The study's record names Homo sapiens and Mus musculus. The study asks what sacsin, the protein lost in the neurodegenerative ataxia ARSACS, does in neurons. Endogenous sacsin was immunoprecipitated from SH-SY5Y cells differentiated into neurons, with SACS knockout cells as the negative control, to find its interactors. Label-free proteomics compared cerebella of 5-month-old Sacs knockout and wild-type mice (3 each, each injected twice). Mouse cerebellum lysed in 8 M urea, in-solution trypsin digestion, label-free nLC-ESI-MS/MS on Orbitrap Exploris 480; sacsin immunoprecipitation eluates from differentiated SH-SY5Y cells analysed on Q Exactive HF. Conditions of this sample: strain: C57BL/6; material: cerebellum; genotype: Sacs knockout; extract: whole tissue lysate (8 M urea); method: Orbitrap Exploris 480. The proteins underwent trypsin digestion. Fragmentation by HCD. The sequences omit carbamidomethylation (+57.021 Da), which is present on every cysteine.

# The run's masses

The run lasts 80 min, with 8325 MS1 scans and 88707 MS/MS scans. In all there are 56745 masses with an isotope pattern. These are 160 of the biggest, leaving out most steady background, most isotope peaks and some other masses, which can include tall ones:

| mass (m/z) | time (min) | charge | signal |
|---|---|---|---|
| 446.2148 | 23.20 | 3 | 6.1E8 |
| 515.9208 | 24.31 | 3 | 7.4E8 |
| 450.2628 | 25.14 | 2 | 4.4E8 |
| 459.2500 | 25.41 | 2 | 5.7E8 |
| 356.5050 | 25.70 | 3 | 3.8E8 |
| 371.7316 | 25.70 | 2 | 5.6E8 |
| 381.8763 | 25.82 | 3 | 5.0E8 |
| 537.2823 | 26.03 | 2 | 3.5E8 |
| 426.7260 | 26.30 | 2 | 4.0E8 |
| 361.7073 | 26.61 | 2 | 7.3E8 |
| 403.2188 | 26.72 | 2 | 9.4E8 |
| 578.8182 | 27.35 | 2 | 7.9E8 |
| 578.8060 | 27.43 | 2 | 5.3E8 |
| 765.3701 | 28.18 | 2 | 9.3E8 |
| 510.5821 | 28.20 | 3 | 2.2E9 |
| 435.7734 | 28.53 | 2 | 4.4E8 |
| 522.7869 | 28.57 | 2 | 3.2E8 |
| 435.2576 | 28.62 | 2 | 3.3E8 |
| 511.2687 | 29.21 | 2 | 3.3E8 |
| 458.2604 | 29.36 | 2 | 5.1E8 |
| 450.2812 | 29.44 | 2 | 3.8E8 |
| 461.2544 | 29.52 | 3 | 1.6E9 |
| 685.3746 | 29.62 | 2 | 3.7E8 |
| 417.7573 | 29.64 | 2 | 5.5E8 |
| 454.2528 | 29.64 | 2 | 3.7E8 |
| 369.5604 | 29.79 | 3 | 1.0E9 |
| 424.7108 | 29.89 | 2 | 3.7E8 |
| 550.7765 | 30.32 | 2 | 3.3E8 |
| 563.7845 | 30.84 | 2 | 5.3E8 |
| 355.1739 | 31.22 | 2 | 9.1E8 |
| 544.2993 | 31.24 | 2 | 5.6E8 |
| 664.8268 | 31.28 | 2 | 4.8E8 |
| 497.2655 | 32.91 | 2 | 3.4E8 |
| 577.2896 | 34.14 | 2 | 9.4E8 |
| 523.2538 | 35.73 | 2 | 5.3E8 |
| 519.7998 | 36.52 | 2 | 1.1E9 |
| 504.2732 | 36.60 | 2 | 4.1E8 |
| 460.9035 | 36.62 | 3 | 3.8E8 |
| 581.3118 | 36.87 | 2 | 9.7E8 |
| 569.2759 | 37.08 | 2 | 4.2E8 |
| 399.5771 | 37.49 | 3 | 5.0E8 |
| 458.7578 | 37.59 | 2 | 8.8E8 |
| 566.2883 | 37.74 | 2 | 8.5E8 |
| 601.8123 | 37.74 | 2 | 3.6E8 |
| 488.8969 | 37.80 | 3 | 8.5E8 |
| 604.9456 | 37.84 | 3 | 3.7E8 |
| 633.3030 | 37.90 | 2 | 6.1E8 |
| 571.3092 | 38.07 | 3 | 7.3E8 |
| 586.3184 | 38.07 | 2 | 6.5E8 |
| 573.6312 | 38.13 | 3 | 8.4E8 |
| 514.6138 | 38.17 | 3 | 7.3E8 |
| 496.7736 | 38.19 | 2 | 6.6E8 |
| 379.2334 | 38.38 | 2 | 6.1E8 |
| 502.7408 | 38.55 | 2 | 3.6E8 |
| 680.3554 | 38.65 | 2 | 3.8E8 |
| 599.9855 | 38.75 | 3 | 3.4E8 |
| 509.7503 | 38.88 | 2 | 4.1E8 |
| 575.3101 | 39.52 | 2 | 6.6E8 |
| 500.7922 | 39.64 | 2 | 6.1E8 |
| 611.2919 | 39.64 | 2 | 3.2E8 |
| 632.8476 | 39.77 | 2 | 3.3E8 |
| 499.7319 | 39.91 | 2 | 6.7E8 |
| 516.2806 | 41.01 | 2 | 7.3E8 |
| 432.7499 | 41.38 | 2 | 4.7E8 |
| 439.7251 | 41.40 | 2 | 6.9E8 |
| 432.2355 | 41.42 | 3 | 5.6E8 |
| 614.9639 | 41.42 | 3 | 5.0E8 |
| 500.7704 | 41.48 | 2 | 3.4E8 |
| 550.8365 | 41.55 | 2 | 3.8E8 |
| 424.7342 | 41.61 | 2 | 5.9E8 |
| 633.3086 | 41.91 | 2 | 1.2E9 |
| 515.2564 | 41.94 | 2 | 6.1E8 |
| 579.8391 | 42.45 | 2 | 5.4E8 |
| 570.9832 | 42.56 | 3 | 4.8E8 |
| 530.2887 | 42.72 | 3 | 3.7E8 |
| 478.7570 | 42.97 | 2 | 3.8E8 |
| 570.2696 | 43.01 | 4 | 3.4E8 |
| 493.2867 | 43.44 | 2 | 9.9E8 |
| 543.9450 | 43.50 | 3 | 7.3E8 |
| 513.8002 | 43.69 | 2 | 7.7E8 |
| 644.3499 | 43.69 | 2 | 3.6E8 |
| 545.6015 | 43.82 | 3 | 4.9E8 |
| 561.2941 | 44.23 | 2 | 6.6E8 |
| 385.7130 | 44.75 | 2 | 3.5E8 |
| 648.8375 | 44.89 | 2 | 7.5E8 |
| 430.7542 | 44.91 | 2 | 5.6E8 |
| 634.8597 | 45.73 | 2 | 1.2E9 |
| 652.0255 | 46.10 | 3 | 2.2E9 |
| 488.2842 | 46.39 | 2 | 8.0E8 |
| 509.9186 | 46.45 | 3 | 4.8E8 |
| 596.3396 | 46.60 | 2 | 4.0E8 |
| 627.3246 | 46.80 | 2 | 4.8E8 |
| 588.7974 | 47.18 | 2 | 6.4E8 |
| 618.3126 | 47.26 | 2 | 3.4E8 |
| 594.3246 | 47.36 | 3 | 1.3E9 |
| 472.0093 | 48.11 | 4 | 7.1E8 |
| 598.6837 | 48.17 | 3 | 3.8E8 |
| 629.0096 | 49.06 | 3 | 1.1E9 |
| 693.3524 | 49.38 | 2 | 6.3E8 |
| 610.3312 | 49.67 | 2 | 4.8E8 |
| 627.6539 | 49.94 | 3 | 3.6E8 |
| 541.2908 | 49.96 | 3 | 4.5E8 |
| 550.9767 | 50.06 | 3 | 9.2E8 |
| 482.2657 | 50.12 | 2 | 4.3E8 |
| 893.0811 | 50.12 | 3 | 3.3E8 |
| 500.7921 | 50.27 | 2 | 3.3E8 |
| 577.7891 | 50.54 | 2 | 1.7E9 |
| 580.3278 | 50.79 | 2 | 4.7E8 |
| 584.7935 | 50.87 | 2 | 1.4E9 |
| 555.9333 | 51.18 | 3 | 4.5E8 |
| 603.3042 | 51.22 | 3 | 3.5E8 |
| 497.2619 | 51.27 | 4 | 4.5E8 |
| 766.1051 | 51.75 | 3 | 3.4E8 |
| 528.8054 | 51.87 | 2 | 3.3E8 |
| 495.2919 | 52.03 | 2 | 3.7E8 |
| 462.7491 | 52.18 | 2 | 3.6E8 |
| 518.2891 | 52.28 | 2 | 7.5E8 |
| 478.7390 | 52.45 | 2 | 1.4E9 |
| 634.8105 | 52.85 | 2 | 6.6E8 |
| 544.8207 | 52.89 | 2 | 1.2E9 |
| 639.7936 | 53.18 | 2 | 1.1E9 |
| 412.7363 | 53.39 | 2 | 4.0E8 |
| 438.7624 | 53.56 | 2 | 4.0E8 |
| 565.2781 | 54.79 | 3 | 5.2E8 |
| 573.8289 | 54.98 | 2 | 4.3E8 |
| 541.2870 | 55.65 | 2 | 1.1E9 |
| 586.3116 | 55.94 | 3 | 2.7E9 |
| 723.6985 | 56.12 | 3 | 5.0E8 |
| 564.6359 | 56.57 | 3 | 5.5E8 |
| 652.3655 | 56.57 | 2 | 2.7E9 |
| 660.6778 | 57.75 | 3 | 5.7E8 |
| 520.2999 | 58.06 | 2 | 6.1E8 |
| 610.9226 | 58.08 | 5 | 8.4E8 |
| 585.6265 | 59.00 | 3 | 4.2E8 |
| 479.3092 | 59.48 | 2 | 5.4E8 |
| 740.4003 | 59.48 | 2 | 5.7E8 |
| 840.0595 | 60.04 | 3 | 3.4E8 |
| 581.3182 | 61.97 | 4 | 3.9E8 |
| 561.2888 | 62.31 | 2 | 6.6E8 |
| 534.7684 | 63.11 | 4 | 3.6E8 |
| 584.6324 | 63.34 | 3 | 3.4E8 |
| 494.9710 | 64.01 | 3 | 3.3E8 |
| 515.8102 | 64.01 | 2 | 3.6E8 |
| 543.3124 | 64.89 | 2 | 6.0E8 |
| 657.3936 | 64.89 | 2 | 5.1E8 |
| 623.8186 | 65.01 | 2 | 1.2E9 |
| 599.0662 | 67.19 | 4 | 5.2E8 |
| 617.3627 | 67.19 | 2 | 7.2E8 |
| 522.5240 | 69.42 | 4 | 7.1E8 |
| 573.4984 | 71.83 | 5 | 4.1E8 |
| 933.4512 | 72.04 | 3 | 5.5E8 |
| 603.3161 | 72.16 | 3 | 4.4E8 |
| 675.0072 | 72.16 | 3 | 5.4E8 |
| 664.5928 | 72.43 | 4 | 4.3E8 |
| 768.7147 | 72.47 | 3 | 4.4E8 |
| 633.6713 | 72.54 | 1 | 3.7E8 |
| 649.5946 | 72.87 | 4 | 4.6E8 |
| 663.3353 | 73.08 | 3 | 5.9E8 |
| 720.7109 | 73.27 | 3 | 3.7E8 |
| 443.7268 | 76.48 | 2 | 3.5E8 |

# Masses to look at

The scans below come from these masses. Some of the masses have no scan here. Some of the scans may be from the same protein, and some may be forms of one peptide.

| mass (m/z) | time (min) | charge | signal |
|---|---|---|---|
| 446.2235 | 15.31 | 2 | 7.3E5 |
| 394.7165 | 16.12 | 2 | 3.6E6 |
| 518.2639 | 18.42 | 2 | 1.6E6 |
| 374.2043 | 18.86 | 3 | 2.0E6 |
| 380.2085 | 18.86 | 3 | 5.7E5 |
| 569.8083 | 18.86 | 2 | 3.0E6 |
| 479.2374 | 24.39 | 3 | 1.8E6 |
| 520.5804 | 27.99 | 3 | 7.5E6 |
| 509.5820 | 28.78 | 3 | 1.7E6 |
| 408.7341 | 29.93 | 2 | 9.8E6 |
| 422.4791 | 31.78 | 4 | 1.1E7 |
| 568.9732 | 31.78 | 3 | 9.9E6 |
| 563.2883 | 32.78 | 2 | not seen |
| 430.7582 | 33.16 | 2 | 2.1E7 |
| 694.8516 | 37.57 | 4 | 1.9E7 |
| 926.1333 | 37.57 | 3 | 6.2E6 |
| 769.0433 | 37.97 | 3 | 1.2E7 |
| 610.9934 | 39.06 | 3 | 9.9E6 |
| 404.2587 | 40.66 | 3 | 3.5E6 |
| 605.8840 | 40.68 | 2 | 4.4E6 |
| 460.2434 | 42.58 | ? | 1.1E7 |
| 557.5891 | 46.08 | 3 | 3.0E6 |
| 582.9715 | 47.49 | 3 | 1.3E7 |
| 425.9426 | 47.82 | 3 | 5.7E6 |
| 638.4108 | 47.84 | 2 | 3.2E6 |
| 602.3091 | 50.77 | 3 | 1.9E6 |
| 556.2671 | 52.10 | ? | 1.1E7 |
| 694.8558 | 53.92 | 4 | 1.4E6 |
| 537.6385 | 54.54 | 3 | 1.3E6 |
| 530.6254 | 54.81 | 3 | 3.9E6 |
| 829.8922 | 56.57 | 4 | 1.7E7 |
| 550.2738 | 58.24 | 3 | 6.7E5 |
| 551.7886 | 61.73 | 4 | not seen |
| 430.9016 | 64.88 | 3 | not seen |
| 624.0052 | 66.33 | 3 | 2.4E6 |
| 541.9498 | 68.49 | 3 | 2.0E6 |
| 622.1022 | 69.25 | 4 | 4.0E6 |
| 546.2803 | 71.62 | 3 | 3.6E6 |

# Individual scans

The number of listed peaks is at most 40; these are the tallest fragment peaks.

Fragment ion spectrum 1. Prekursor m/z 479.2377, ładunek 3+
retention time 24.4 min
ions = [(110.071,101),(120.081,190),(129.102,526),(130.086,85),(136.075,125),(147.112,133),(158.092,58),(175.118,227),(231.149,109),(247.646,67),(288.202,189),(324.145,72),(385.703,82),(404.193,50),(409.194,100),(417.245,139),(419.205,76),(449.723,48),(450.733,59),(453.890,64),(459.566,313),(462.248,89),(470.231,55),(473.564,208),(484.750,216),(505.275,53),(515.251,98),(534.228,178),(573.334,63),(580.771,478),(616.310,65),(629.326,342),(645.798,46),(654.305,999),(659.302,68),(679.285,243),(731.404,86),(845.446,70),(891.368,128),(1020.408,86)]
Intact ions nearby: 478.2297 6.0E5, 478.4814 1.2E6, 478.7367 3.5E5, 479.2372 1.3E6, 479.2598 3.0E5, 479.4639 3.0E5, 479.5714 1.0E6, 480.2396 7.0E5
Best candidate: KFMERDPDELR (99%)
Source protein: Ubiquitin carboxyl-terminal hydrolase isozyme L3 (Uchl3, Q9JKB1) (or a close relative)
What each peak is: y10²⁺ (654.305), y9²⁺ (580.771), y5 (629.326), y1 (175.118), prec-NH3³⁺ (473.564), imm(F) (120.081), y2 (288.202), y3 (417.245), y8²⁺ (515.251), y7²⁺ (450.733), y1-NH3 (158.092), b6²⁺ (404.193), y10-NH3²⁺ (645.798)

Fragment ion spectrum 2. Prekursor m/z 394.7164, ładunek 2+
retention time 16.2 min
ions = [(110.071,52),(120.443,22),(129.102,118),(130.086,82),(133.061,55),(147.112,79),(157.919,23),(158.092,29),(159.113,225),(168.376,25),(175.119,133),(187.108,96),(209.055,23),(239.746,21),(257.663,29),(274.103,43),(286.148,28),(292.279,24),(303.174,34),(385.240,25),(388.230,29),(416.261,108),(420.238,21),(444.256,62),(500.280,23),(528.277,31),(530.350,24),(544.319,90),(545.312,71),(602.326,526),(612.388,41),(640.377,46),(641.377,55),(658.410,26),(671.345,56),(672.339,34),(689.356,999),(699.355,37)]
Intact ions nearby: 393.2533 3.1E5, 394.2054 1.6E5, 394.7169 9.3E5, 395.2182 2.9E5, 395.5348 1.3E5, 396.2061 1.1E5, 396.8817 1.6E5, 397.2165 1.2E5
Best candidate: VSGELQR (99%)
Source protein: 14 kDa phosphohistidine phosphatase (Phpt1, Q9DAK9)
What each peak is: y6 (689.356), y5 (602.326), a2 (159.113), y1 (175.119), y3 (416.261), b2 (187.108), y6-H2O (671.345), SGE internal (274.103), y2 (303.174), y4-NH3 (528.277), y1-NH3 (158.092), y2-NH3 (286.148)

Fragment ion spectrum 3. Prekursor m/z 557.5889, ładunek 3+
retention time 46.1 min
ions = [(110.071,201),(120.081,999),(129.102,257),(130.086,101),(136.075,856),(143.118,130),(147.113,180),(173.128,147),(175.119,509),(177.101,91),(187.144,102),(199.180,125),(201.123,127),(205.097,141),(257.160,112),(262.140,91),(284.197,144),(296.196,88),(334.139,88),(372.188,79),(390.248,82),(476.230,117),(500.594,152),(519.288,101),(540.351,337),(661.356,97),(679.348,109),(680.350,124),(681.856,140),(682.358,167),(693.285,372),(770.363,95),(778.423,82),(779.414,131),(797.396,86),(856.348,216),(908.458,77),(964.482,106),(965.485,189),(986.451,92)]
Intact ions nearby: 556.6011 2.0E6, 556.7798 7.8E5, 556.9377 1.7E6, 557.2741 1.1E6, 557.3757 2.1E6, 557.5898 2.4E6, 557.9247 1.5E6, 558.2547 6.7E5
Best candidate: VTLLDGSEYGCDVDK (90%)
Source protein: Band 4.1-like protein 3 (Epb41l3, Q9WV92)
What each peak is: imm(Y) (136.075), y6 (693.285), y1-H2O (129.102), y7 (856.348), y1 (147.113), a2 (173.128), b2 (201.123), y4 (476.230), y1-NH3 (130.086), y2 (262.140), b3-H2O (296.196), b8-H2O (797.396)

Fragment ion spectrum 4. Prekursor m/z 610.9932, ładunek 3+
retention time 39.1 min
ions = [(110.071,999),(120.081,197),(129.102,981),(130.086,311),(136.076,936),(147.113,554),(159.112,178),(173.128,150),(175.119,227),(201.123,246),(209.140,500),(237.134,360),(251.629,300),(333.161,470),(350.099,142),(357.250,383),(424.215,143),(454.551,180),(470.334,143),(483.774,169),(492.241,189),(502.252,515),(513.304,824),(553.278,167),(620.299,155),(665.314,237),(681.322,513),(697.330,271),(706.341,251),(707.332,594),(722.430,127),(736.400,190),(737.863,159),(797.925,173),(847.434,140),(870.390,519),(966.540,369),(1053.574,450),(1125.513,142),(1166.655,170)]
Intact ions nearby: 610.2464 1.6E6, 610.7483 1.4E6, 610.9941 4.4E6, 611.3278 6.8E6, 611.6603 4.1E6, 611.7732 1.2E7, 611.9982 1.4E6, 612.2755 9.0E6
Best candidate: HVAGHYISPFHDIPLK (99%)
Source protein: Inorganic pyrophosphatase 2, mitochondrial (Ppa2, Q91VM9)
What each peak is: imm(H) (110.071), y1-H2O (129.102), imm(Y) (136.076), y1 (147.113), b5 (502.252), b12²⁺ (681.322), a2 (209.140), b6²⁺ (333.161), y9 (1053.574), y3 (357.250), y8 (966.540), b2 (237.134), y1-NH3 (130.086), b5²⁺ (251.629), IS internal (201.123), b6 (665.314), imm(F) (120.081), y14²⁺ (797.925), y10 (1166.655), y8²⁺ (483.774), b13²⁺ (737.863), IS-CO internal (173.128), y4 (470.334), b8-H2O²⁺ (424.215)
Another precursor seems to contribute: DSM(ox)YSQMWR (2+), giving y1 (175.119), b3 (350.099), y3 (492.241), y4 (620.299), y5 (707.332), y6 (870.390)

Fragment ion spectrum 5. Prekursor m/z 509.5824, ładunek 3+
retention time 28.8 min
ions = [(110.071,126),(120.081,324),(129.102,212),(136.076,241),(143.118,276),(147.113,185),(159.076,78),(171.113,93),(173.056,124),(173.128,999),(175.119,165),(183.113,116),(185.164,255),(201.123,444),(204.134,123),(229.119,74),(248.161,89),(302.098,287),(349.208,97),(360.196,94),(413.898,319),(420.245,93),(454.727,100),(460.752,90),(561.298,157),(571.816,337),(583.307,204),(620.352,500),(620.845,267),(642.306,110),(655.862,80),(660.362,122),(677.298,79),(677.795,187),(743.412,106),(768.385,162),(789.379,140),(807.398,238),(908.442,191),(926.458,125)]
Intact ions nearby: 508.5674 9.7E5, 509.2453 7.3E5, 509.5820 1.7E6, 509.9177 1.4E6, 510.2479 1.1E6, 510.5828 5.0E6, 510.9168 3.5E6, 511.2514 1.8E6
Best candidate: SLDGEVGTGQYATTK (99%)
Source protein: a variant or close relative of Band 4.1-like protein 3 (Epb41l3, Q9WV92)
What each peak is: a2 (173.128), b2 (201.123), DGE internal (302.098), imm(Y) (136.076), y1-H2O (129.102), y5 (583.307), y9-H2O (908.442), y1 (147.113), y7 (768.385), y9 (926.458), b2-H2O (183.113), y9-H2O²⁺ (454.727), y3 (349.208), y4 (420.245), y2 (248.161)

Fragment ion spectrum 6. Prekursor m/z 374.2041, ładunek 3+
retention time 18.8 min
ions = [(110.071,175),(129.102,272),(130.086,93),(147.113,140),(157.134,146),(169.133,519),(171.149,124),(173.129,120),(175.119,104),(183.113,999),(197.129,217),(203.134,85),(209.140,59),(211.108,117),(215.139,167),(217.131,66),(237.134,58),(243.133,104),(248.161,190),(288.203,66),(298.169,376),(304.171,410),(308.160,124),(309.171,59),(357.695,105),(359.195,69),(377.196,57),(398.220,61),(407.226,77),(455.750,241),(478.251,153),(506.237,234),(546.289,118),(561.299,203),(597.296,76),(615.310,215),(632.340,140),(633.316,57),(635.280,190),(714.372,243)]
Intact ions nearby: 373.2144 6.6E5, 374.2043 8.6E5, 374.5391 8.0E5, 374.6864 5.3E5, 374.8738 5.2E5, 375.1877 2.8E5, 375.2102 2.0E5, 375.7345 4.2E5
Best candidate: (pyro)-EVPVVHTETK (70%)
Source protein: Band 4.1-like protein 3 (Epb41l3, Q9WV92), if the peptide is right
What each peak is: a2 (183.113), VP-CO internal (169.133), y8³⁺ (304.171), y1-H2O (129.102), y6 (714.372), y8²⁺ (455.750), VP internal (197.129), y5 (615.310), y2 (248.161), imm(H) (110.071), y4 (478.251), y1 (147.113), b3 (308.160), b2 (211.108), y6²⁺ (357.695), y1-NH3 (130.086), b4 (407.226), y5-H2O (597.296), y3-H2O (359.195), y7-H2O²⁺ (398.220), VH-CO internal (209.140), VH internal (237.134)

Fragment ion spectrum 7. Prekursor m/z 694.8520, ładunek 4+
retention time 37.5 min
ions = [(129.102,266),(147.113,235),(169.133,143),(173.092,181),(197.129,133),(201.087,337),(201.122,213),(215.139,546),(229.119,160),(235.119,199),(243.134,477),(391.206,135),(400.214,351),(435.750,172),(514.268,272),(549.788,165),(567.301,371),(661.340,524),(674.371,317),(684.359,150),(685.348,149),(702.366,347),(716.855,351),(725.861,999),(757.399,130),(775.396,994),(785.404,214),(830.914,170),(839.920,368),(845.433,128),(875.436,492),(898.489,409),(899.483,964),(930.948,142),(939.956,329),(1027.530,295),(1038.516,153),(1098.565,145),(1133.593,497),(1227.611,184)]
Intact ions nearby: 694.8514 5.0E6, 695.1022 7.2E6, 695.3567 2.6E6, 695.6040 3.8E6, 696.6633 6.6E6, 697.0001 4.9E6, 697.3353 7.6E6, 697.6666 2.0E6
Best candidate: LETKTEPVEAEVESTPHPQPLSTEK (99%)
Source protein: Band 4.1-like protein 3 (Epb41l3, Q9WV92)
What each peak is: y13²⁺ (725.861), y14²⁺ (775.396), y8 (899.483), a2 (215.139), y12²⁺ (661.340), y10 (1133.593), y16²⁺ (875.436), b2 (243.134), b8 (898.489), y10²⁺ (567.301), y15²⁺ (839.920), b7²⁺ (400.214), y13-H2O²⁺ (716.855), b6 (702.366), EA internal (201.087), y17²⁺ (939.956), y6 (674.371), b9 (1027.530), b9²⁺ (514.268), y1-H2O (129.102), y1 (147.113), y7-NH3 (785.404), LS internal (201.122), PH internal (235.119), b11 (1227.611), EA-CO internal (173.092), y15-H2O²⁺ (830.914), b10²⁺ (549.788), VE internal (229.119), b6-H2O (684.359), b10 (1098.565), PV-CO internal (169.133), b17-NH3²⁺ (930.948), b7-H2O²⁺ (391.206), PV internal (197.129)

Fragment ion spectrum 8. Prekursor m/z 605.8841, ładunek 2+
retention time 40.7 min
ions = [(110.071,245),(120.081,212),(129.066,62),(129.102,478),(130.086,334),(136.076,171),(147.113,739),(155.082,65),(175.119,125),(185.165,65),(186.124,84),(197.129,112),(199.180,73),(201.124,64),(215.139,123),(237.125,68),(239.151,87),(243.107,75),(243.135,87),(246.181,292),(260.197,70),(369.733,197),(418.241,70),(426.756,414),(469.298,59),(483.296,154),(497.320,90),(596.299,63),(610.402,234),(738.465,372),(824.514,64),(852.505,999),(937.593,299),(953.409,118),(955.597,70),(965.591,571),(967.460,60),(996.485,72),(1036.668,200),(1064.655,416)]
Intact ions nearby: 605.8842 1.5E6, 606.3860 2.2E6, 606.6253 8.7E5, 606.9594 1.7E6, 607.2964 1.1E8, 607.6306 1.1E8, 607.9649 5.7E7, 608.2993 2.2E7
Best candidate: VRVAALQNLVK (99%)
Source protein: Importin subunit beta-1 (Kpnb1, P70168)
What each peak is: b8 (852.505), y1 (147.113), b9 (965.591), y1-H2O (129.102), b10 (1064.655), b8²⁺ (426.756), b7 (738.465), y1-NH3 (130.086), a9 (937.593), y2 (246.181), b6 (610.402), a10 (1036.668), b7²⁺ (369.733), b9²⁺ (483.296), b5 (497.320), b2-NH3 (239.151), QN internal (243.107), y9 (955.597), b8-NH3²⁺ (418.241), a8 (824.514)

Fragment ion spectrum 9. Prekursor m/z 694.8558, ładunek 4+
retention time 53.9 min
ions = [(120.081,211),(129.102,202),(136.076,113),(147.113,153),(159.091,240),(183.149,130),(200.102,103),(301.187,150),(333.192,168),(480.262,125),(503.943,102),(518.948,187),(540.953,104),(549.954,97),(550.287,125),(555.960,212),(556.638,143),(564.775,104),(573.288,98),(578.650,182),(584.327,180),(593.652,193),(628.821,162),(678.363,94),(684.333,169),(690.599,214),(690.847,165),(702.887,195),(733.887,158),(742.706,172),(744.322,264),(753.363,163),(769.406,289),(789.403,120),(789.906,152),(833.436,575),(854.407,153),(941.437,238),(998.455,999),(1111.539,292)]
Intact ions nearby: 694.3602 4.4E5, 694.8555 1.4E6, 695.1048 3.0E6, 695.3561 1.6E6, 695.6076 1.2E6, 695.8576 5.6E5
Best candidate: RTENGADDRLKPLAQIGSTSDAFWK (99%)
Source protein: Ashwin (Q922M7)
What each peak is: y9 (998.455), b15²⁺ (833.436), y10 (1111.539), b14²⁺ (769.406), b7 (744.322), imm(W) (159.091), y8 (941.437), prec-NH3⁴⁺ (690.599), b15³⁺ (555.960), imm(F) (120.081), y1-H2O (129.102), b16³⁺ (593.652), b21³⁺ (742.706), y2 (333.192), prec-NH3⁴⁺+i (690.847), y6 (753.363), b11²⁺ (628.821), b13²⁺ (733.887), y7 (854.407), y1 (147.113), y15³⁺ (550.287), y3 (480.262), b10²⁺ (564.775), AQ internal (200.102), y18³⁺ (678.363)

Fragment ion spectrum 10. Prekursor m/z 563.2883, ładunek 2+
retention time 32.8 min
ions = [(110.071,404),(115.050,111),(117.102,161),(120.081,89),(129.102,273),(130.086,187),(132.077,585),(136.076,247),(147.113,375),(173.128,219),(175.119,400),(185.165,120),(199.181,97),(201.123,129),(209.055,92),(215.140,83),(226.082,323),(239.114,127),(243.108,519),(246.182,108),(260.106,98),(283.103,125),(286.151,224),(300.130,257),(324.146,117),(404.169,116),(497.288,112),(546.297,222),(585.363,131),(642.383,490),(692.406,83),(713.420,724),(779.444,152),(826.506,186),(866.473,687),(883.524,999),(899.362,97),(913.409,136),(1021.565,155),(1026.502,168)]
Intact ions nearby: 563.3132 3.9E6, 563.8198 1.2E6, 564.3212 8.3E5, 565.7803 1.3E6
Best candidate: VCSSYLLQR (99%)
Source protein: Kinase non-catalytic C-lobe domain-containing protein 1 (Kndc1, Q0KK55)
What each peak is: y7 (866.473), y1 (175.119), imm(Y) (136.076), y2-NH3 (286.151), y8 (1026.502), y6 (779.444), b2 (260.106), y5 (692.406)

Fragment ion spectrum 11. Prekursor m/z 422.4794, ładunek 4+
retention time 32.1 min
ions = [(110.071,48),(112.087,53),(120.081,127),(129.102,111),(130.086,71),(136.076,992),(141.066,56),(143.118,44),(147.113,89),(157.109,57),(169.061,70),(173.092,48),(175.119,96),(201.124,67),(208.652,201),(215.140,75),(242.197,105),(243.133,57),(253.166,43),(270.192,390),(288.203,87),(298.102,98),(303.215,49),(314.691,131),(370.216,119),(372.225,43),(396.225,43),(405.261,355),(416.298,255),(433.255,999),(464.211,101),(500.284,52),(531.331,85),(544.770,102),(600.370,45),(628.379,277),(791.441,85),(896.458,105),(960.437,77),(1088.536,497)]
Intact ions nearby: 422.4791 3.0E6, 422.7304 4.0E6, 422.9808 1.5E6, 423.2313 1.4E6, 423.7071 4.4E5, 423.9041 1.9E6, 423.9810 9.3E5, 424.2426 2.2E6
Best candidate: RLYPPS(-h2o)AEYPDLRK (55%); else RLYPPSAE(-h2o)YPDLRK (35%)
Same sequence; the site is what is uncertain.
Source protein: Creatine kinase U-type, mitochondrial (Ckmt1, P30275) (or a close relative)
What each peak is, taking the likeliest candidate: b3 (433.255), imm(Y) (136.076), b2 (270.192), a3 (405.261), y5 (628.379), y3 (416.298), y3²⁺ (208.652), y5²⁺ (314.691), y1-H2O (129.102), a2 (242.197), b8 (896.458), PPS(-h2o)AE internal (464.211), y1 (147.113), y4 (531.331), y6 (791.441), y1-NH3 (130.086), S(-h2o)A internal (141.066), imm(R-NH3) (112.087), y2 (303.215), b2-NH3 (253.166), y6²⁺ (396.225)

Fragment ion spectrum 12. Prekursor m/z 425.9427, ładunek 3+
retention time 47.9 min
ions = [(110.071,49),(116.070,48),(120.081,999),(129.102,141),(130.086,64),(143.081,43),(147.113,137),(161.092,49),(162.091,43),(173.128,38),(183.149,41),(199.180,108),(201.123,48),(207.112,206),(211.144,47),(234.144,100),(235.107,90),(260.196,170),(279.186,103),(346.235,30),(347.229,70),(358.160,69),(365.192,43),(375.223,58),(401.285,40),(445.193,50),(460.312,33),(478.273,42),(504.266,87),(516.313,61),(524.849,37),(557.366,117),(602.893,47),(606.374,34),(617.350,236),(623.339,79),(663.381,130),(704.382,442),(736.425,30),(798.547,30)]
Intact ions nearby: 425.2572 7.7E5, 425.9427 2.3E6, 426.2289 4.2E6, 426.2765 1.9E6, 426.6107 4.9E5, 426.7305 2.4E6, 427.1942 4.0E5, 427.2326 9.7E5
Best candidate: AGVHIKLPLLSK (99%)
Source protein: Creatine kinase U-type, mitochondrial (Ckmt1, P30275) (or a close relative)
What each peak is: y1-H2O (129.102), y1 (147.113), y5 (557.366), y5²⁺ (279.186), y2 (234.144), y3 (347.229), y1-NH3 (130.086), imm(H) (110.071), y11²⁺ (602.893), b4 (365.192), b5 (478.273), y9²⁺ (524.849), b6 (606.374), y4 (460.312), y7 (798.547)

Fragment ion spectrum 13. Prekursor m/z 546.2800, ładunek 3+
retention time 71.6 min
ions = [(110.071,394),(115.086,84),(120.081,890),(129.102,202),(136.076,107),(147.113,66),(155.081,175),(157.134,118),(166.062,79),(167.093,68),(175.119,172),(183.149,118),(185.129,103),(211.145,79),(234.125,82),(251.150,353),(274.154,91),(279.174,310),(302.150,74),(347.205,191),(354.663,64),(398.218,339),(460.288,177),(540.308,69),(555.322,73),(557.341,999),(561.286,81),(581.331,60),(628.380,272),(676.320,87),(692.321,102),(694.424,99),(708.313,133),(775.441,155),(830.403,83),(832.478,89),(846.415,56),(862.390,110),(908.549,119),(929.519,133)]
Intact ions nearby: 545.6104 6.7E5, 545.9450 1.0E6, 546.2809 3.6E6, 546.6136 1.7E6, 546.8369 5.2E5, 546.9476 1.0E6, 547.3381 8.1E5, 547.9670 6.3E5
Best candidate: LHFFM(diox)PGFAPLTAR (90%)
Source protein: Tubulin beta-3 chain (Tubb3, Q9ERD7) (or a close relative)
What each peak is: y5 (557.341), imm(F) (120.081), imm(H) (110.071), b2 (251.150), b3 (398.218), y5²⁺ (279.174), y6 (628.380), y3 (347.205), y4 (460.288), PG internal (155.081), y1 (175.119), y7 (775.441), b5 (708.313), y9 (929.519), PL-CO internal (183.149), b7 (862.390), y8 (832.478), PL internal (211.145), PGF internal (302.150), y5-NH3 (540.308), b5²⁺ (354.663)

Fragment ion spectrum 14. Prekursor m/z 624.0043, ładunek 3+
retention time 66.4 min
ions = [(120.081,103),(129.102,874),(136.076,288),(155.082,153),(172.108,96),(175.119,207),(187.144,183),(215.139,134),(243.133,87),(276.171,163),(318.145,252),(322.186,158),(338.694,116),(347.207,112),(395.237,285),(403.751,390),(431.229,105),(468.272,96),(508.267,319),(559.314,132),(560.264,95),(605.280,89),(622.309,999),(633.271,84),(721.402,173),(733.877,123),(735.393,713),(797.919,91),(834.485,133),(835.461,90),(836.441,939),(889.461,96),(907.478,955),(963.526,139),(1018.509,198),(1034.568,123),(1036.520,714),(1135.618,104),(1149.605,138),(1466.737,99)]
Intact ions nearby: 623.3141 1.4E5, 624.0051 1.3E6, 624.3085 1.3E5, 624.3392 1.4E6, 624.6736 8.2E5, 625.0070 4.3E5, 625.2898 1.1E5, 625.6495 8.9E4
Best candidate: KFKPGYLEATLNWFR (99%)
Source protein: Inorganic pyrophosphatase 2, mitochondrial (Ppa2, Q91VM9)
What each peak is: y4 (622.309), y7 (907.478), y6 (836.441), y8 (1036.520), y5 (735.393), y3 (508.267), imm(Y) (136.076), PGY internal (318.145), y1 (175.119), y8-H2O (1018.509), TL-CO internal (187.144), b6 (721.402), b2 (276.171), y2 (322.186), PG internal (155.082), b8 (963.526), y9 (1149.605), TL internal (215.139), b7 (834.485), b9 (1034.568), y12²⁺ (733.877), PGYL internal (431.229), b10 (1135.618), imm(F) (120.081), y12 (1466.737), y7-H2O (889.461), y13²⁺ (797.919), y4-NH3 (605.280), LE internal (243.133)

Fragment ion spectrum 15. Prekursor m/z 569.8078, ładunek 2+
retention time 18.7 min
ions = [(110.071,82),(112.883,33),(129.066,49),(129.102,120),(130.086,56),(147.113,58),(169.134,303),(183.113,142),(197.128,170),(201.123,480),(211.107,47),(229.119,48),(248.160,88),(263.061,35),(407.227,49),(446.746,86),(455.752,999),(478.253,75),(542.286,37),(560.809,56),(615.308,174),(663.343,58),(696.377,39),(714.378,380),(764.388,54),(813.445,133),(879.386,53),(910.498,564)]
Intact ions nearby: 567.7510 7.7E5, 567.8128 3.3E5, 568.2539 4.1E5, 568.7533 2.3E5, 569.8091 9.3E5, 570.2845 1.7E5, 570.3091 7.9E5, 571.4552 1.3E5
Best candidate: EVPVVHTETK (99%)
Source protein: Band 4.1-like protein 3 (Epb41l3, Q9WV92)
What each peak is: y8²⁺ (455.752), y8 (910.498), a2 (201.123), y6 (714.378), VP-CO internal (169.134), y5 (615.308), VP internal (197.128), y7 (813.445), y1-H2O (129.102), y2 (248.160), y8-H2O²⁺ (446.746), imm(H) (110.071), y4 (478.253), PVVHTE internal (663.343), y1 (147.113), y1-NH3 (130.086), prec-H2O²⁺ (560.809), y7²⁺ (407.227), b2 (229.119), b2-H2O (211.107)

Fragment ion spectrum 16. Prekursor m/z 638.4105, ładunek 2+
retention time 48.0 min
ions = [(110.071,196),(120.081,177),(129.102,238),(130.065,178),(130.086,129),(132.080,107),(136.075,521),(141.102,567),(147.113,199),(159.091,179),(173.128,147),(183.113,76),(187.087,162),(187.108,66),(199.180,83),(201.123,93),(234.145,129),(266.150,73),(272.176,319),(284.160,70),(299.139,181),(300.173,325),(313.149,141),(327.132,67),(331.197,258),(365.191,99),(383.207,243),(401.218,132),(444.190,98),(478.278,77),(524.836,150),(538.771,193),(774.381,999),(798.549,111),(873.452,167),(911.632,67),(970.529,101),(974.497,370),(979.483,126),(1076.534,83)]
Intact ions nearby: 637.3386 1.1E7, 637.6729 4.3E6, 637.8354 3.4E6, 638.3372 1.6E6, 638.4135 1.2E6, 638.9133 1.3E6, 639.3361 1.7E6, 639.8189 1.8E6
Same neutral mass as scan 12, in a different charge state and at about the same time. Shared peaks include that scan's b4, b5, y1, y2 and y7.
Best candidate: AGVHIKLPLLSK (90%)
Source protein: Creatine kinase U-type, mitochondrial (Ckmt1, P30275) (or a close relative)
What each peak is: y1-H2O (129.102), y1 (147.113), imm(H) (110.071), y1-NH3 (130.086), y2 (234.145), y7 (798.549), b4 (365.191), b5 (478.278), y8 (911.632)
Another precursor seems to contribute: LWTVPTNMPSK (2+), giving b2 (300.173), y3 (331.197), b3 (401.218), y7 (774.381), y8 (873.452), y9 (974.497)

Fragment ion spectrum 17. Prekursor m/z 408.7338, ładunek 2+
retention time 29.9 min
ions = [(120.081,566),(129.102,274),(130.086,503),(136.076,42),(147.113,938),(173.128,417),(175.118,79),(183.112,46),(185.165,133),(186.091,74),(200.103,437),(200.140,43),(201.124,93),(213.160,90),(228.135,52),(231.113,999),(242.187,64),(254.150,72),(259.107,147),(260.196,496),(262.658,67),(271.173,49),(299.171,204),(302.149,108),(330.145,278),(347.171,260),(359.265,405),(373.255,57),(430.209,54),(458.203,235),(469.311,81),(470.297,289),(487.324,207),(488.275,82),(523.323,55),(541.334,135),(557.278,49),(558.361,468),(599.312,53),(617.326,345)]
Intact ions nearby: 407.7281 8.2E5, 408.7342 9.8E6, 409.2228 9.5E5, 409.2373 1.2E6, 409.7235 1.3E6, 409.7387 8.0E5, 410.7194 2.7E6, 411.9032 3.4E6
Best candidate: (pyro)-EFAQVIK (75%)
Source protein: Fumarate hydratase, mitochondrial (Fh, P97807), if the peptide is right
What each peak is: a2 (231.113), y1 (147.113), imm(F) (120.081), y1-NH3 (130.086), y2 (260.196), y5 (558.361), AQ internal (200.103), y3 (359.265), y4-NH3 (470.297), b3 (330.145), y1-H2O (129.102), FAQ internal (347.171), b4 (458.203), y4 (487.324), AQV internal (299.171), b2 (259.107), y5-NH3 (541.334), VI-CO internal (185.165), a3 (302.149), VI internal (213.160), y4-H2O (469.311), y2-H2O (242.187), a4 (430.209), QV internal (228.135), b5 (557.278), y5-NH3²⁺ (271.173), QV-CO internal (200.140)

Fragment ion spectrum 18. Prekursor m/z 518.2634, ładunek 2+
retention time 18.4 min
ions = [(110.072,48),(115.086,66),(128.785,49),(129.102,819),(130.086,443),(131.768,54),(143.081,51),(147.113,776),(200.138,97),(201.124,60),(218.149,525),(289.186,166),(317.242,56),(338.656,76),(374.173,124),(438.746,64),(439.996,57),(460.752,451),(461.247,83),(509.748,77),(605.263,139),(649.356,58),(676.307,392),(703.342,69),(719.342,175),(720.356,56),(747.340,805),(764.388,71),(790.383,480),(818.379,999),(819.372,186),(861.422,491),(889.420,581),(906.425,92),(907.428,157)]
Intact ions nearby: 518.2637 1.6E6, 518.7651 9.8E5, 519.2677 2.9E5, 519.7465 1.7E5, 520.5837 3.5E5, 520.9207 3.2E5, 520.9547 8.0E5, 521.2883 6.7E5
Best candidate: DRDFAAAAAK (99%)
Source protein: Band 4.1-like protein 3 (Epb41l3, Q9WV92)
What each peak is: b8 (818.379), y1-H2O (129.102), b7 (747.340), y1 (147.113), b9 (889.420), y2 (218.149), a9 (861.422), a8 (790.383), y9²⁺ (460.752), y1-NH3 (130.086), b6 (676.307), a7 (719.342), y3 (289.186), b5 (605.263), b7²⁺ (374.173), y2-H2O (200.138), prec-NH3²⁺ (509.748), b6²⁺ (338.656), y8 (764.388), AA-CO internal (115.086), y2-NH3 (201.124), y7 (649.356), AA internal (143.081)

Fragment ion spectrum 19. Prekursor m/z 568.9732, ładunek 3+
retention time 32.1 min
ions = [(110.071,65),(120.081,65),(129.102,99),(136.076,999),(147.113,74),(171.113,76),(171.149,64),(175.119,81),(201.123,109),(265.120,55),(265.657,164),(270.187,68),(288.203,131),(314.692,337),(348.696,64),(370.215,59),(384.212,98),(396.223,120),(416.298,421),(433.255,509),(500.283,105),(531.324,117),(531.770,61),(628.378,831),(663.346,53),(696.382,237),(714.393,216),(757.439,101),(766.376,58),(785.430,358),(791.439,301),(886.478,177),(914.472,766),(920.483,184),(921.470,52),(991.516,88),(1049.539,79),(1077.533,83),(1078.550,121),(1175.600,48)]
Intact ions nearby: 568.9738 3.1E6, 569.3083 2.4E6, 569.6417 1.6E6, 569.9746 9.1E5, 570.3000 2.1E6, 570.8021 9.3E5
Best candidate: RLYPPSAEYPDLRK (99%)
Source protein: Creatine kinase U-type, mitochondrial (Ckmt1, P30275) (or a close relative)
What each peak is: imm(Y) (136.076), y5 (628.378), b8 (914.472), b3 (433.255), y3 (416.298), b7 (785.430), y5²⁺ (314.692), y6 (791.439), b6-H2O (696.382), b6 (714.393), y7 (920.483), a8 (886.478), b4²⁺ (265.657), y9 (1078.550), y6²⁺ (396.223), y4 (531.324), a7 (757.439), y1-H2O (129.102), b7-H2O²⁺ (384.212), y8 (991.516), b9 (1077.533), a9 (1049.539), y1 (147.113), b6-H2O²⁺ (348.696), y10 (1175.600)

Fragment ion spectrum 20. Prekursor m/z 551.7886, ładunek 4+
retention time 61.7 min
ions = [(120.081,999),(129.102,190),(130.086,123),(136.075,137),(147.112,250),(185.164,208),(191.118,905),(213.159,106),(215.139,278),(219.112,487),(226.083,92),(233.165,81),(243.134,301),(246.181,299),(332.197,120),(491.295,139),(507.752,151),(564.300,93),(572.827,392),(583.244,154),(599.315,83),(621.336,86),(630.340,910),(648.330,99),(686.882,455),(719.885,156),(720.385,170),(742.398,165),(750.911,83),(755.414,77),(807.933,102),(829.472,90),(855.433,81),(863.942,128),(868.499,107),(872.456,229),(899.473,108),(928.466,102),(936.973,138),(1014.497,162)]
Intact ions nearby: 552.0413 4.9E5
Best candidate: AFLEENQLDYIIRSHEVK (99%)
Source protein: Serine/threonine-protein phosphatase 5 (Ppp5c, Q60676)
What each peak is: imm(F) (120.081), y10²⁺ (630.340), a2 (191.118), b2 (219.112), y11²⁺ (686.882), y9²⁺ (572.827), LE internal (243.134), y2 (246.181), LE-CO internal (215.139), y1 (147.112), y14²⁺ (872.456), y1-H2O (129.102), y12-NH3²⁺ (742.398), y8²⁺ (491.295), y15²⁺ (936.973), imm(Y) (136.075), y14-NH3²⁺ (863.942), y1-NH3 (130.086), b3 (332.197), y7 (868.499), y15-NH3²⁺ (928.466), y13²⁺ (807.933), y10-H2O²⁺ (621.336), y12²⁺ (750.911), y5 (599.315), y6 (755.414)

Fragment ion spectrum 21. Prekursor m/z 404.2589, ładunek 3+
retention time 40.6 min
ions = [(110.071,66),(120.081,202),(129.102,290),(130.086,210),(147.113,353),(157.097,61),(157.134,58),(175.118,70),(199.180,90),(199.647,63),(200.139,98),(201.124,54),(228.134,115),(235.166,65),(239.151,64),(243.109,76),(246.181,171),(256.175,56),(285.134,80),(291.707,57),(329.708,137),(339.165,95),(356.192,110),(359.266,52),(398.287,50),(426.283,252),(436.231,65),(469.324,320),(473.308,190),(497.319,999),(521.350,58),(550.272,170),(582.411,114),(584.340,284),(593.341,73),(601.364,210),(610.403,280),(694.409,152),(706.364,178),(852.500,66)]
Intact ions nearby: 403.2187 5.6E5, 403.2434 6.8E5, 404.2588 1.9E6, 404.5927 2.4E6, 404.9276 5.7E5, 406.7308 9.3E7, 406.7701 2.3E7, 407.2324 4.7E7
The same neutral mass as scan 8, in a different charge state and at about the same time. Shared peaks include scan 8's b5, b6, b8, y1 and y2.
Best candidate: VRVAALQNLVK (99%)
Source protein: Importin subunit beta-1 (Kpnb1, P70168)
What each peak is: b5 (497.319), y1 (147.113), a5 (469.324), y1-H2O (129.102), y5-NH3 (584.340), b6 (610.403), b4 (426.283), y5 (601.364), y1-NH3 (130.086), b2-NH3²⁺ (120.081), y4 (473.308), y2 (246.181), NL internal (228.134), a6 (582.411), LQN internal (356.192), NL-CO internal (200.139), QN internal (243.109), b8 (852.500), b2-NH3 (239.151), b2 (256.175), y3 (359.266), a4 (398.287)

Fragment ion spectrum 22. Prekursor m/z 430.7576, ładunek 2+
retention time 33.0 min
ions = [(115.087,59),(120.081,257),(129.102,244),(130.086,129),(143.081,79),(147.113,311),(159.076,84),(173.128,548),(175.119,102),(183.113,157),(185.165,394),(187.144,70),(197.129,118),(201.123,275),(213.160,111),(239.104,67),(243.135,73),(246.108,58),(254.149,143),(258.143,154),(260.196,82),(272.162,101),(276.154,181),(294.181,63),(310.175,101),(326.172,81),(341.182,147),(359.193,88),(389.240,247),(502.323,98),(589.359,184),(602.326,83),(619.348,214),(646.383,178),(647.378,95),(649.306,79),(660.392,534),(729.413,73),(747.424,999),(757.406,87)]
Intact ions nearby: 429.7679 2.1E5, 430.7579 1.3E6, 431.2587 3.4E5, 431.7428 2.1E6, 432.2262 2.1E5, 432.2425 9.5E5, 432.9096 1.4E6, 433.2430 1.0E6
Best candidate: LSASILEK (99%)
Source protein: EEF1A lysine methyltransferase 2 (Eef1akmt2, Q9D853)
What each peak is: y7 (747.424), a2 (173.128), y6 (660.392), y1 (147.113), b2 (201.123), y3 (389.240), y1-H2O (129.102), y5 (589.359), y2 (276.154), b2-H2O (183.113), y2-H2O (258.143), b4-H2O (341.182), b3-H2O (254.149), y1-NH3 (130.086), b3 (272.162), y4 (502.323), b4 (359.193), SA internal (159.076), LE internal (243.135), y7-H2O (729.413), SAS internal (246.108)

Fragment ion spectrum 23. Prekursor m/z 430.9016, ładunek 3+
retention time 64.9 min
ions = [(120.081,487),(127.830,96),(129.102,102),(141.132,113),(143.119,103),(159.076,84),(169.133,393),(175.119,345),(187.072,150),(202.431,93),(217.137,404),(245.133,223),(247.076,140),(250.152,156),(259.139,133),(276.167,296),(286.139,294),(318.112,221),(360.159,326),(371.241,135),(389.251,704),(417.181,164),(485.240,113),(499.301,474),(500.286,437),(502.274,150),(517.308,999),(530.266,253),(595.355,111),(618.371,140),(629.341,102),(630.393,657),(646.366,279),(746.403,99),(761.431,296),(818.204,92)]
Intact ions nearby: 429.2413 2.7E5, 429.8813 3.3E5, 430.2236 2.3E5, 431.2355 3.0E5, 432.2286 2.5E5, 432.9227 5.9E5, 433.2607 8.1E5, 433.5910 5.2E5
Best candidate: LMDAVMLQLTR (99%)
Source protein: Protein rogdi homolog (Rogdi, Q3TDK6)
What each peak is: y4 (517.308), y3 (389.251), y5 (630.393), y4-H2O (499.301), y4-NH3 (500.286), a2 (217.137), y1 (175.119), b3 (360.159), y6 (761.431), y2 (276.167), DAV internal (286.139), b5 (530.266), b2 (245.133), MDA internal (318.112), MDAV internal (417.181), y4-H2O²⁺ (250.152), DA internal (187.072), MD internal (247.076), y3-H2O (371.241), y2-NH3 (259.139), DA-CO internal (159.076)

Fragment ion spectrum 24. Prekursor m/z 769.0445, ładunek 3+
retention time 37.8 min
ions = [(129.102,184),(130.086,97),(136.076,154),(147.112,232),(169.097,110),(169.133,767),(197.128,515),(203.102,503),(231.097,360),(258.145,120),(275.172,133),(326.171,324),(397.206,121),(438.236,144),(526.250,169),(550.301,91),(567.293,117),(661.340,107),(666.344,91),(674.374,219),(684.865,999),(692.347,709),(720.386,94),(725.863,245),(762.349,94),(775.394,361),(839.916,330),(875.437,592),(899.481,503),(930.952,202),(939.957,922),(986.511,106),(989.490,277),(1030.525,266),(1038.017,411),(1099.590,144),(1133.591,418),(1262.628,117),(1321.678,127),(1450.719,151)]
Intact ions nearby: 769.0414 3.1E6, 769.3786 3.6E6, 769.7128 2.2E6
Compared with scan 7, this peptide measures about 471.27 Da lighter. Shared peaks include scan 7's y8, y10, y12²⁺, y13²⁺, y14²⁺, y15²⁺, y16²⁺ and y17²⁺. Moved by the same mass: that scan's b6 to 231.097 (b2 here).
Best candidate: TEPVEAEVESTPHPQPLSTEK (99%)
Source protein: Band 4.1-like protein 3 (Epb41l3, Q9WV92)
What each peak is: y17²⁺ (939.957), PV-CO internal (169.133), y19³⁺ (692.347), y16²⁺ (875.437), PV internal (197.128), y8 (899.481), a2 (203.102), y10 (1133.591), y19²⁺ (1038.017), y14²⁺ (775.394), b2 (231.097), y15²⁺ (839.916), EPV internal (326.171), y18²⁺ (989.490), y13²⁺ (725.863), y1 (147.112), y6 (674.374), y17-H2O²⁺ (930.952), y1-H2O (129.102), PVEAE internal (526.250), y13 (1450.719), y12 (1321.678), PVEA internal (397.206), y2-H2O (258.145), y12²⁺ (661.340), y1-NH3 (130.086)

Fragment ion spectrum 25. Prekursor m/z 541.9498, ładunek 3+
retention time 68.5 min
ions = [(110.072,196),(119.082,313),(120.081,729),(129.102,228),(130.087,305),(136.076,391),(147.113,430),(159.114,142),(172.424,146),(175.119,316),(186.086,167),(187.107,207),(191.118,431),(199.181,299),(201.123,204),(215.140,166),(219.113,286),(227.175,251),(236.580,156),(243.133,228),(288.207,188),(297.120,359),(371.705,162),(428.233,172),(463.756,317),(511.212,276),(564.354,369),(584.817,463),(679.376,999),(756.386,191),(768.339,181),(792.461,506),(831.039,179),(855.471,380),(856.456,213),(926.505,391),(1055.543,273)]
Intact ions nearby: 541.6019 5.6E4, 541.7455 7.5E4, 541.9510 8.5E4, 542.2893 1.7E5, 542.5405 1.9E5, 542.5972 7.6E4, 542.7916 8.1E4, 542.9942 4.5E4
Relative to scan 20, this peptide measures about 580.30 Da lighter. Shared peaks include that scan's b2. Shifted by that mass: scan 20's y6 to 175.119 (y1 here), y7 to 288.207 (y2 here).
Best candidate: AFLEENQLDYIIR (99%)
Source protein: Serine/threonine-protein phosphatase 5 (Ppp5c, Q60676)
What each peak is: y5 (679.376), imm(F) (120.081), y6 (792.461), a2 (191.118), imm(Y) (136.076), y4 (564.354), y1 (175.119), b2 (219.113), y2 (288.207)

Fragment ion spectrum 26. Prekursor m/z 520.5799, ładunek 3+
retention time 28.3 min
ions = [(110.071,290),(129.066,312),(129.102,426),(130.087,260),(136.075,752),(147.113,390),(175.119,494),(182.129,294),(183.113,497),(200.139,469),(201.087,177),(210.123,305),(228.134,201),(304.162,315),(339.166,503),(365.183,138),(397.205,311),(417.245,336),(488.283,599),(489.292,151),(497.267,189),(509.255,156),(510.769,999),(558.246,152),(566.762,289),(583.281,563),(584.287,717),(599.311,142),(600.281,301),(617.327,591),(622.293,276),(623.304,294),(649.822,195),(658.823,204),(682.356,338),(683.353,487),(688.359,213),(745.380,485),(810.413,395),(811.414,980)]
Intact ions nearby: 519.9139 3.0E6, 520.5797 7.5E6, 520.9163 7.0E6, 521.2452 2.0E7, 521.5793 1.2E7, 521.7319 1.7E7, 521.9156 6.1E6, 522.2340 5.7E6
Best candidate: ENAIDRAEQAEADK (45%); else ENALDRAEQAEADK (45%)
Mass alone cannot separate the I and L versions.
Source protein: Tropomyosin alpha-1 chain (Tpm1, P58771) (or a close relative)
What each peak is, taking the likeliest candidate: y1-H2O (129.102), y1 (147.113), y11²⁺ (623.304), y10²⁺ (566.762), y1-NH3 (130.087), y12²⁺ (658.823), y12-H2O²⁺ (649.822), y9²⁺ (509.255), y10-NH3²⁺ (558.246)

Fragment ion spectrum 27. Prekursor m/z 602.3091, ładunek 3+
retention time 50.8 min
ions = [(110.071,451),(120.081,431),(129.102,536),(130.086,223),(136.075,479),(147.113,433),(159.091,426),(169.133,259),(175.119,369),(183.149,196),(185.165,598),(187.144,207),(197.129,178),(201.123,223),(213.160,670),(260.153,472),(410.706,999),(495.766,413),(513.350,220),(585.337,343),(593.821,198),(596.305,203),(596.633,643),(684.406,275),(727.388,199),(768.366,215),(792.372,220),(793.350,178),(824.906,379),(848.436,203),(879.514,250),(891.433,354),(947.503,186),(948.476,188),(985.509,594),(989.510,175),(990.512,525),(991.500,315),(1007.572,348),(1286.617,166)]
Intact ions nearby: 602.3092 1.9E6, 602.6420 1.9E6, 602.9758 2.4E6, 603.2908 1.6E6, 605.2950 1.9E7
Best candidate: RLSVEVWDWDRTSR (99%)
Source protein: Protein kinase C gamma type (Prkcg, P63318)
What each peak is: y6²⁺ (410.706), prec-NH3³⁺ (596.633), b8 (985.509), y4²⁺ (260.153), imm(W) (159.091), y13²⁺ (824.906), y1 (175.119), b5 (585.337), b6 (684.406), y12²⁺ (768.366), prec-H2O³⁺ (596.305), b10 (1286.617)

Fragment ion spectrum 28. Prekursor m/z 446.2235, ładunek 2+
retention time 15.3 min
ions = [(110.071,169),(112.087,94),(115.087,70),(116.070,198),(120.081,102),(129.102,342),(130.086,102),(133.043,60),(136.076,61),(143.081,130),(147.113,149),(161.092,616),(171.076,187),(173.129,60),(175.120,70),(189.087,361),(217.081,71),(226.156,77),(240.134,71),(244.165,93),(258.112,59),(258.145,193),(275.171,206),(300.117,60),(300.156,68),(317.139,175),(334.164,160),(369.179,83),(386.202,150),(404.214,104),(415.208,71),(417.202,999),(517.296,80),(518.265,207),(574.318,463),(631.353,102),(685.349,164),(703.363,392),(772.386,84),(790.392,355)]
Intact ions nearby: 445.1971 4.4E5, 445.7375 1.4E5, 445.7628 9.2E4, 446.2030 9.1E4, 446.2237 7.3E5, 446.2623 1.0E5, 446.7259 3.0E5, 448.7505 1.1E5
Best candidate: TSEGLEQK (99%)
Source protein: Band 4.1-like protein 3 (Epb41l3, Q9WV92)
What each peak is: a2 (161.092), y5 (574.318), y6 (703.363), b2 (189.087), y7 (790.392), y1-H2O (129.102), y2 (275.171), y2-NH3 (258.145), b2-H2O (171.076), y6-H2O (685.349), y3-H2O (386.202), y1 (147.113), y3 (404.214), y1-NH3 (130.086), y7-H2O (772.386), y4 (517.296), SE internal (217.081), EGL internal (300.156), b3-H2O (300.117)

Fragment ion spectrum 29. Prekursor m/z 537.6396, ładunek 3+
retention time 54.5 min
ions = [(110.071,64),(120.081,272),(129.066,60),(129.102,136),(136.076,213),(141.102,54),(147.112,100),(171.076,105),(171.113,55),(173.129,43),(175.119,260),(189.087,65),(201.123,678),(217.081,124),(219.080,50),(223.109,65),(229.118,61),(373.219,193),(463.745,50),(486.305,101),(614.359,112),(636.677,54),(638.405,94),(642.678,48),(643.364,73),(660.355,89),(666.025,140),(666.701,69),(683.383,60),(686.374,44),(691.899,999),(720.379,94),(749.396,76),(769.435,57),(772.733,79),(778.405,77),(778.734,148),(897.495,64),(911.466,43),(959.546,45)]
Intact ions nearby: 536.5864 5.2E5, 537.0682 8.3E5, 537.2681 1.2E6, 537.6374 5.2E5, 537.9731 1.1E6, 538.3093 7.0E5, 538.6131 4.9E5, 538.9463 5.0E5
Best candidate: DIPARVTLMQLPTR (99%)
Source protein: Eukaryotic translation initiation factor 3 subunit B (Eif3b, Q8JZQ9)
What each peak is: y12²⁺ (691.899), a2 (201.123), y1 (175.119), y3 (373.219), y5 (614.359), y4 (486.305), y11²⁺ (643.364), b2 (229.118), y12-NH3²⁺ (683.383), y8 (959.546)

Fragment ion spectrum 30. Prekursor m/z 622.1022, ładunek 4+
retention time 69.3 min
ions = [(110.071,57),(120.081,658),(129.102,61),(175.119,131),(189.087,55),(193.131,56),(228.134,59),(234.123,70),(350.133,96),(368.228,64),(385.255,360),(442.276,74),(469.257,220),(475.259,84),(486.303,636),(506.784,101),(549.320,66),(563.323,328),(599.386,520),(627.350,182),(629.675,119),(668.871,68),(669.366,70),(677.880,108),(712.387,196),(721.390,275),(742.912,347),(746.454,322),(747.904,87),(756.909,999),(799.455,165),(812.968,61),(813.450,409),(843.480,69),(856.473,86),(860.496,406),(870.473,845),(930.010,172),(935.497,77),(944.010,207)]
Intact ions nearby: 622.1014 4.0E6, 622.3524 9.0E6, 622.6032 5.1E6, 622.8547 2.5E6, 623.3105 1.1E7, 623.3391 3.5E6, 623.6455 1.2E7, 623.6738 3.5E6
Best candidate: RIGTADRELIQTSALNFLTPLR (99%)
Source protein: Endophilin-B1 (Sh3glb1, Q9JK48)
What each peak is: b14²⁺ (756.909), b16²⁺ (870.473), imm(F) (120.081), y4 (486.303), y5 (599.386), b15²⁺ (813.450), y7 (860.496), y3 (385.255), b10²⁺ (563.323), y6 (746.454), b13²⁺ (721.390), b17²⁺ (944.010), b13-H2O²⁺ (712.387), b11²⁺ (627.350), y1 (175.119), b17³⁺ (629.675), b12²⁺ (677.880), b9²⁺ (506.784), b14-H2O²⁺ (747.904), b17-NH3²⁺ (935.497), b12-NH3²⁺ (669.366), b12-H2O²⁺ (668.871), y3-NH3 (368.228), LN internal (228.134), y3²⁺ (193.131), TS internal (189.087)

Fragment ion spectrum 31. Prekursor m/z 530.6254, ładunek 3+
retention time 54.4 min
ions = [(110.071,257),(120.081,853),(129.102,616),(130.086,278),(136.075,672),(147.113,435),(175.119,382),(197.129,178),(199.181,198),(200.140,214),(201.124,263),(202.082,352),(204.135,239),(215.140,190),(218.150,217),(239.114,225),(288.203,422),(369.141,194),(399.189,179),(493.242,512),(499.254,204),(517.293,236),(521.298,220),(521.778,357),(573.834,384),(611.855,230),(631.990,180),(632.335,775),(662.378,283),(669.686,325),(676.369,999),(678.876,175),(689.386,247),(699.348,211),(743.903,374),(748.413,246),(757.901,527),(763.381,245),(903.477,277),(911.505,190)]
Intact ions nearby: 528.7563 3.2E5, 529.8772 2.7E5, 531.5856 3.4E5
Best candidate: SNEILTAIIQGM(ox)RK (90%)
Source protein: Importin subunit beta-1 (Kpnb1, P70168)
What each peak is: y1-H2O (129.102), y1 (147.113), y10²⁺ (573.834), b2 (202.082), y1-NH3 (130.086), y6 (748.413), y9²⁺ (517.293)

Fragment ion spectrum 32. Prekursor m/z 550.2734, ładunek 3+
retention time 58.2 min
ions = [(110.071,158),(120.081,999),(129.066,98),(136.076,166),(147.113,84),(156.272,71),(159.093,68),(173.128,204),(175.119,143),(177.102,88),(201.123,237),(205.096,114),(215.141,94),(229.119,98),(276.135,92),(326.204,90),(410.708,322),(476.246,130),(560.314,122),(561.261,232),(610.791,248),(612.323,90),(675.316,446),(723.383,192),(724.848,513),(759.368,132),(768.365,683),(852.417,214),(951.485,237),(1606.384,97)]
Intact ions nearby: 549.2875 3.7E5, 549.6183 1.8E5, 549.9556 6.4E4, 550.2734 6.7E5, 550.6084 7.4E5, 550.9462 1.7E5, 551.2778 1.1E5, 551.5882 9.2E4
Against scan 27, this peptide measures about 156.11 Da lighter. The peaks in common include that scan's y1, y6²⁺ and y12²⁺.
Best candidate: LSVEVWDWDRTSR (99%)
Source protein: Protein kinase C gamma type (Prkcg, P63318)
What each peak is: y12²⁺ (768.365), y11²⁺ (724.848), y10²⁺ (675.316), y6²⁺ (410.708), y9²⁺ (610.791), b2 (201.123), y8²⁺ (561.261), a2 (173.128), y1 (175.119), y12-H2O²⁺ (759.368), VE internal (229.119), imm(W) (159.093)
Another precursor seems to contribute: AGFFGTIVEYGAERK (3+), giving b2 (129.066), y1 (147.113), b3 (276.135), y5 (560.314), y6 (723.383), y7 (852.417), y8 (951.485)

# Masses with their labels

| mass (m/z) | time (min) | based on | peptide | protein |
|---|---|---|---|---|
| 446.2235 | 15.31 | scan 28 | TSEGLEQK | Epb41l3 |
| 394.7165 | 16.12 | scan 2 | VSGELQR | Phpt1 |
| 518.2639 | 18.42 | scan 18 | DRDFAAAAAK | Epb41l3 |
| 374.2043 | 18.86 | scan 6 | (pyro)-EVPVVHTETK (uncertain) | Epb41l3, if the peptide is right |
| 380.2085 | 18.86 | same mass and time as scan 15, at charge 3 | EVPVVHTETK | Epb41l3 |
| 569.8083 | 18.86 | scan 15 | EVPVVHTETK | Epb41l3 |
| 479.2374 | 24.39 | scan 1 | KFMERDPDELR | Uchl3 (or a close relative) |
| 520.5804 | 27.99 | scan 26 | ENAIDRAEQAEADK (I or L uncertain) | Tpm1 (or a close relative) |
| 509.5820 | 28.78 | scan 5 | SLDGEVGTGQYATTK | a variant or close relative of Epb41l3 |
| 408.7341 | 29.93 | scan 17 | (pyro)-EFAQVIK (uncertain) | Fh, if the peptide is right |
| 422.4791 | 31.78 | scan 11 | RLYPPS(-h2o)AEYPDLRK (site uncertain) | Ckmt1 (or a close relative) |
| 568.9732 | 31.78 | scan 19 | RLYPPSAEYPDLRK | Ckmt1 (or a close relative) |
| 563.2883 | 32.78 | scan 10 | VCSSYLLQR | Kndc1 |
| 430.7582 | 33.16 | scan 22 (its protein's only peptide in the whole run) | LSASILEK | Eef1akmt2 (rests on one peptide) |
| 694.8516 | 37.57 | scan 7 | LETKTEPVEAEVESTPHPQPLSTEK | Epb41l3 |
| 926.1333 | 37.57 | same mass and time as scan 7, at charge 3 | LETKTEPVEAEVESTPHPQPLSTEK | Epb41l3 |
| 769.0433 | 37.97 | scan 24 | TEPVEAEVESTPHPQPLSTEK | Epb41l3 |
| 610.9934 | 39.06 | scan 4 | HVAGHYISPFHDIPLK | Ppa2 |
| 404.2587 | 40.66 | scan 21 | VRVAALQNLVK | Kpnb1 |
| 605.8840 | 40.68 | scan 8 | VRVAALQNLVK | Kpnb1 |
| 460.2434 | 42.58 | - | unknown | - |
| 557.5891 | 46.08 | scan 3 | VTLLDGSEYGCDVDK | Epb41l3 |
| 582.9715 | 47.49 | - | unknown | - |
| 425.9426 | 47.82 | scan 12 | AGVHIKLPLLSK | Ckmt1 (or a close relative) |
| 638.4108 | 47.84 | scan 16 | AGVHIKLPLLSK | Ckmt1 (or a close relative) |
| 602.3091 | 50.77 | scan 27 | RLSVEVWDWDRTSR | Prkcg |
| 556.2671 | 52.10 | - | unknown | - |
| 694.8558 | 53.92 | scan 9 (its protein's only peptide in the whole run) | RTENGADDRLKPLAQIGSTSDAFWK | Ashwin (Q922M7) (rests on one peptide) |
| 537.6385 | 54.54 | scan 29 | DIPARVTLMQLPTR | Eif3b |
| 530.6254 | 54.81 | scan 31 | SNEILTAIIQGM(ox)RK | Kpnb1 |
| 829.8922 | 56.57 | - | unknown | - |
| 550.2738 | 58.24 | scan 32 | LSVEVWDWDRTSR | Prkcg |
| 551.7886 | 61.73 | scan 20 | AFLEENQLDYIIRSHEVK | Ppp5c |
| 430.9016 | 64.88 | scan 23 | LMDAVMLQLTR | Rogdi |
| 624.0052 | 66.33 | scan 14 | KFKPGYLEATLNWFR | Ppa2 |
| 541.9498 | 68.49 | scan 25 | AFLEENQLDYIIR | Ppp5c |
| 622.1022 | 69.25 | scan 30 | RIGTADRELIQTSALNFLTPLR | Sh3glb1 |
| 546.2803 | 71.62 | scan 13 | LHFFM(diox)PGFAPLTAR | Tubb3 (or a close relative) |

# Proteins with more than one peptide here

- Scans 3, 5, 7, 15, 18, 24 and 28: 7 peptides of Band 4.1-like protein 3 (Epb41l3, Q9WV92) or of its close relatives. Scan 6 may belong here too.
- Scans 4 and 14: 2 peptides of Inorganic pyrophosphatase 2, mitochondrial (Ppa2, Q91VM9). These scans cover residues 49-64 and 220-234 of its 330 residues.
- Scans 8, 21 and 31: 2 peptides of Importin subunit beta-1 (Kpnb1, P70168). These scans cover residues 170-183 and 233-243 of its 876 residues.
- Scans 11, 12, 16 and 19: 2 peptides of Creatine kinase U-type, mitochondrial (Ckmt1, P30275). These scans cover residues 46-59 and 327-338 of its 418 residues. Each could also come from a close relative.
- Scans 20 and 25: 2 peptides of Serine/threonine-protein phosphatase 5 (Ppp5c, Q60676). These scans cover residues 413-430 of its 499 residues.
- Scans 27 and 32: 2 peptides of Protein kinase C gamma type (Prkcg, P63318). These scans cover residues 239-252 of its 697 residues.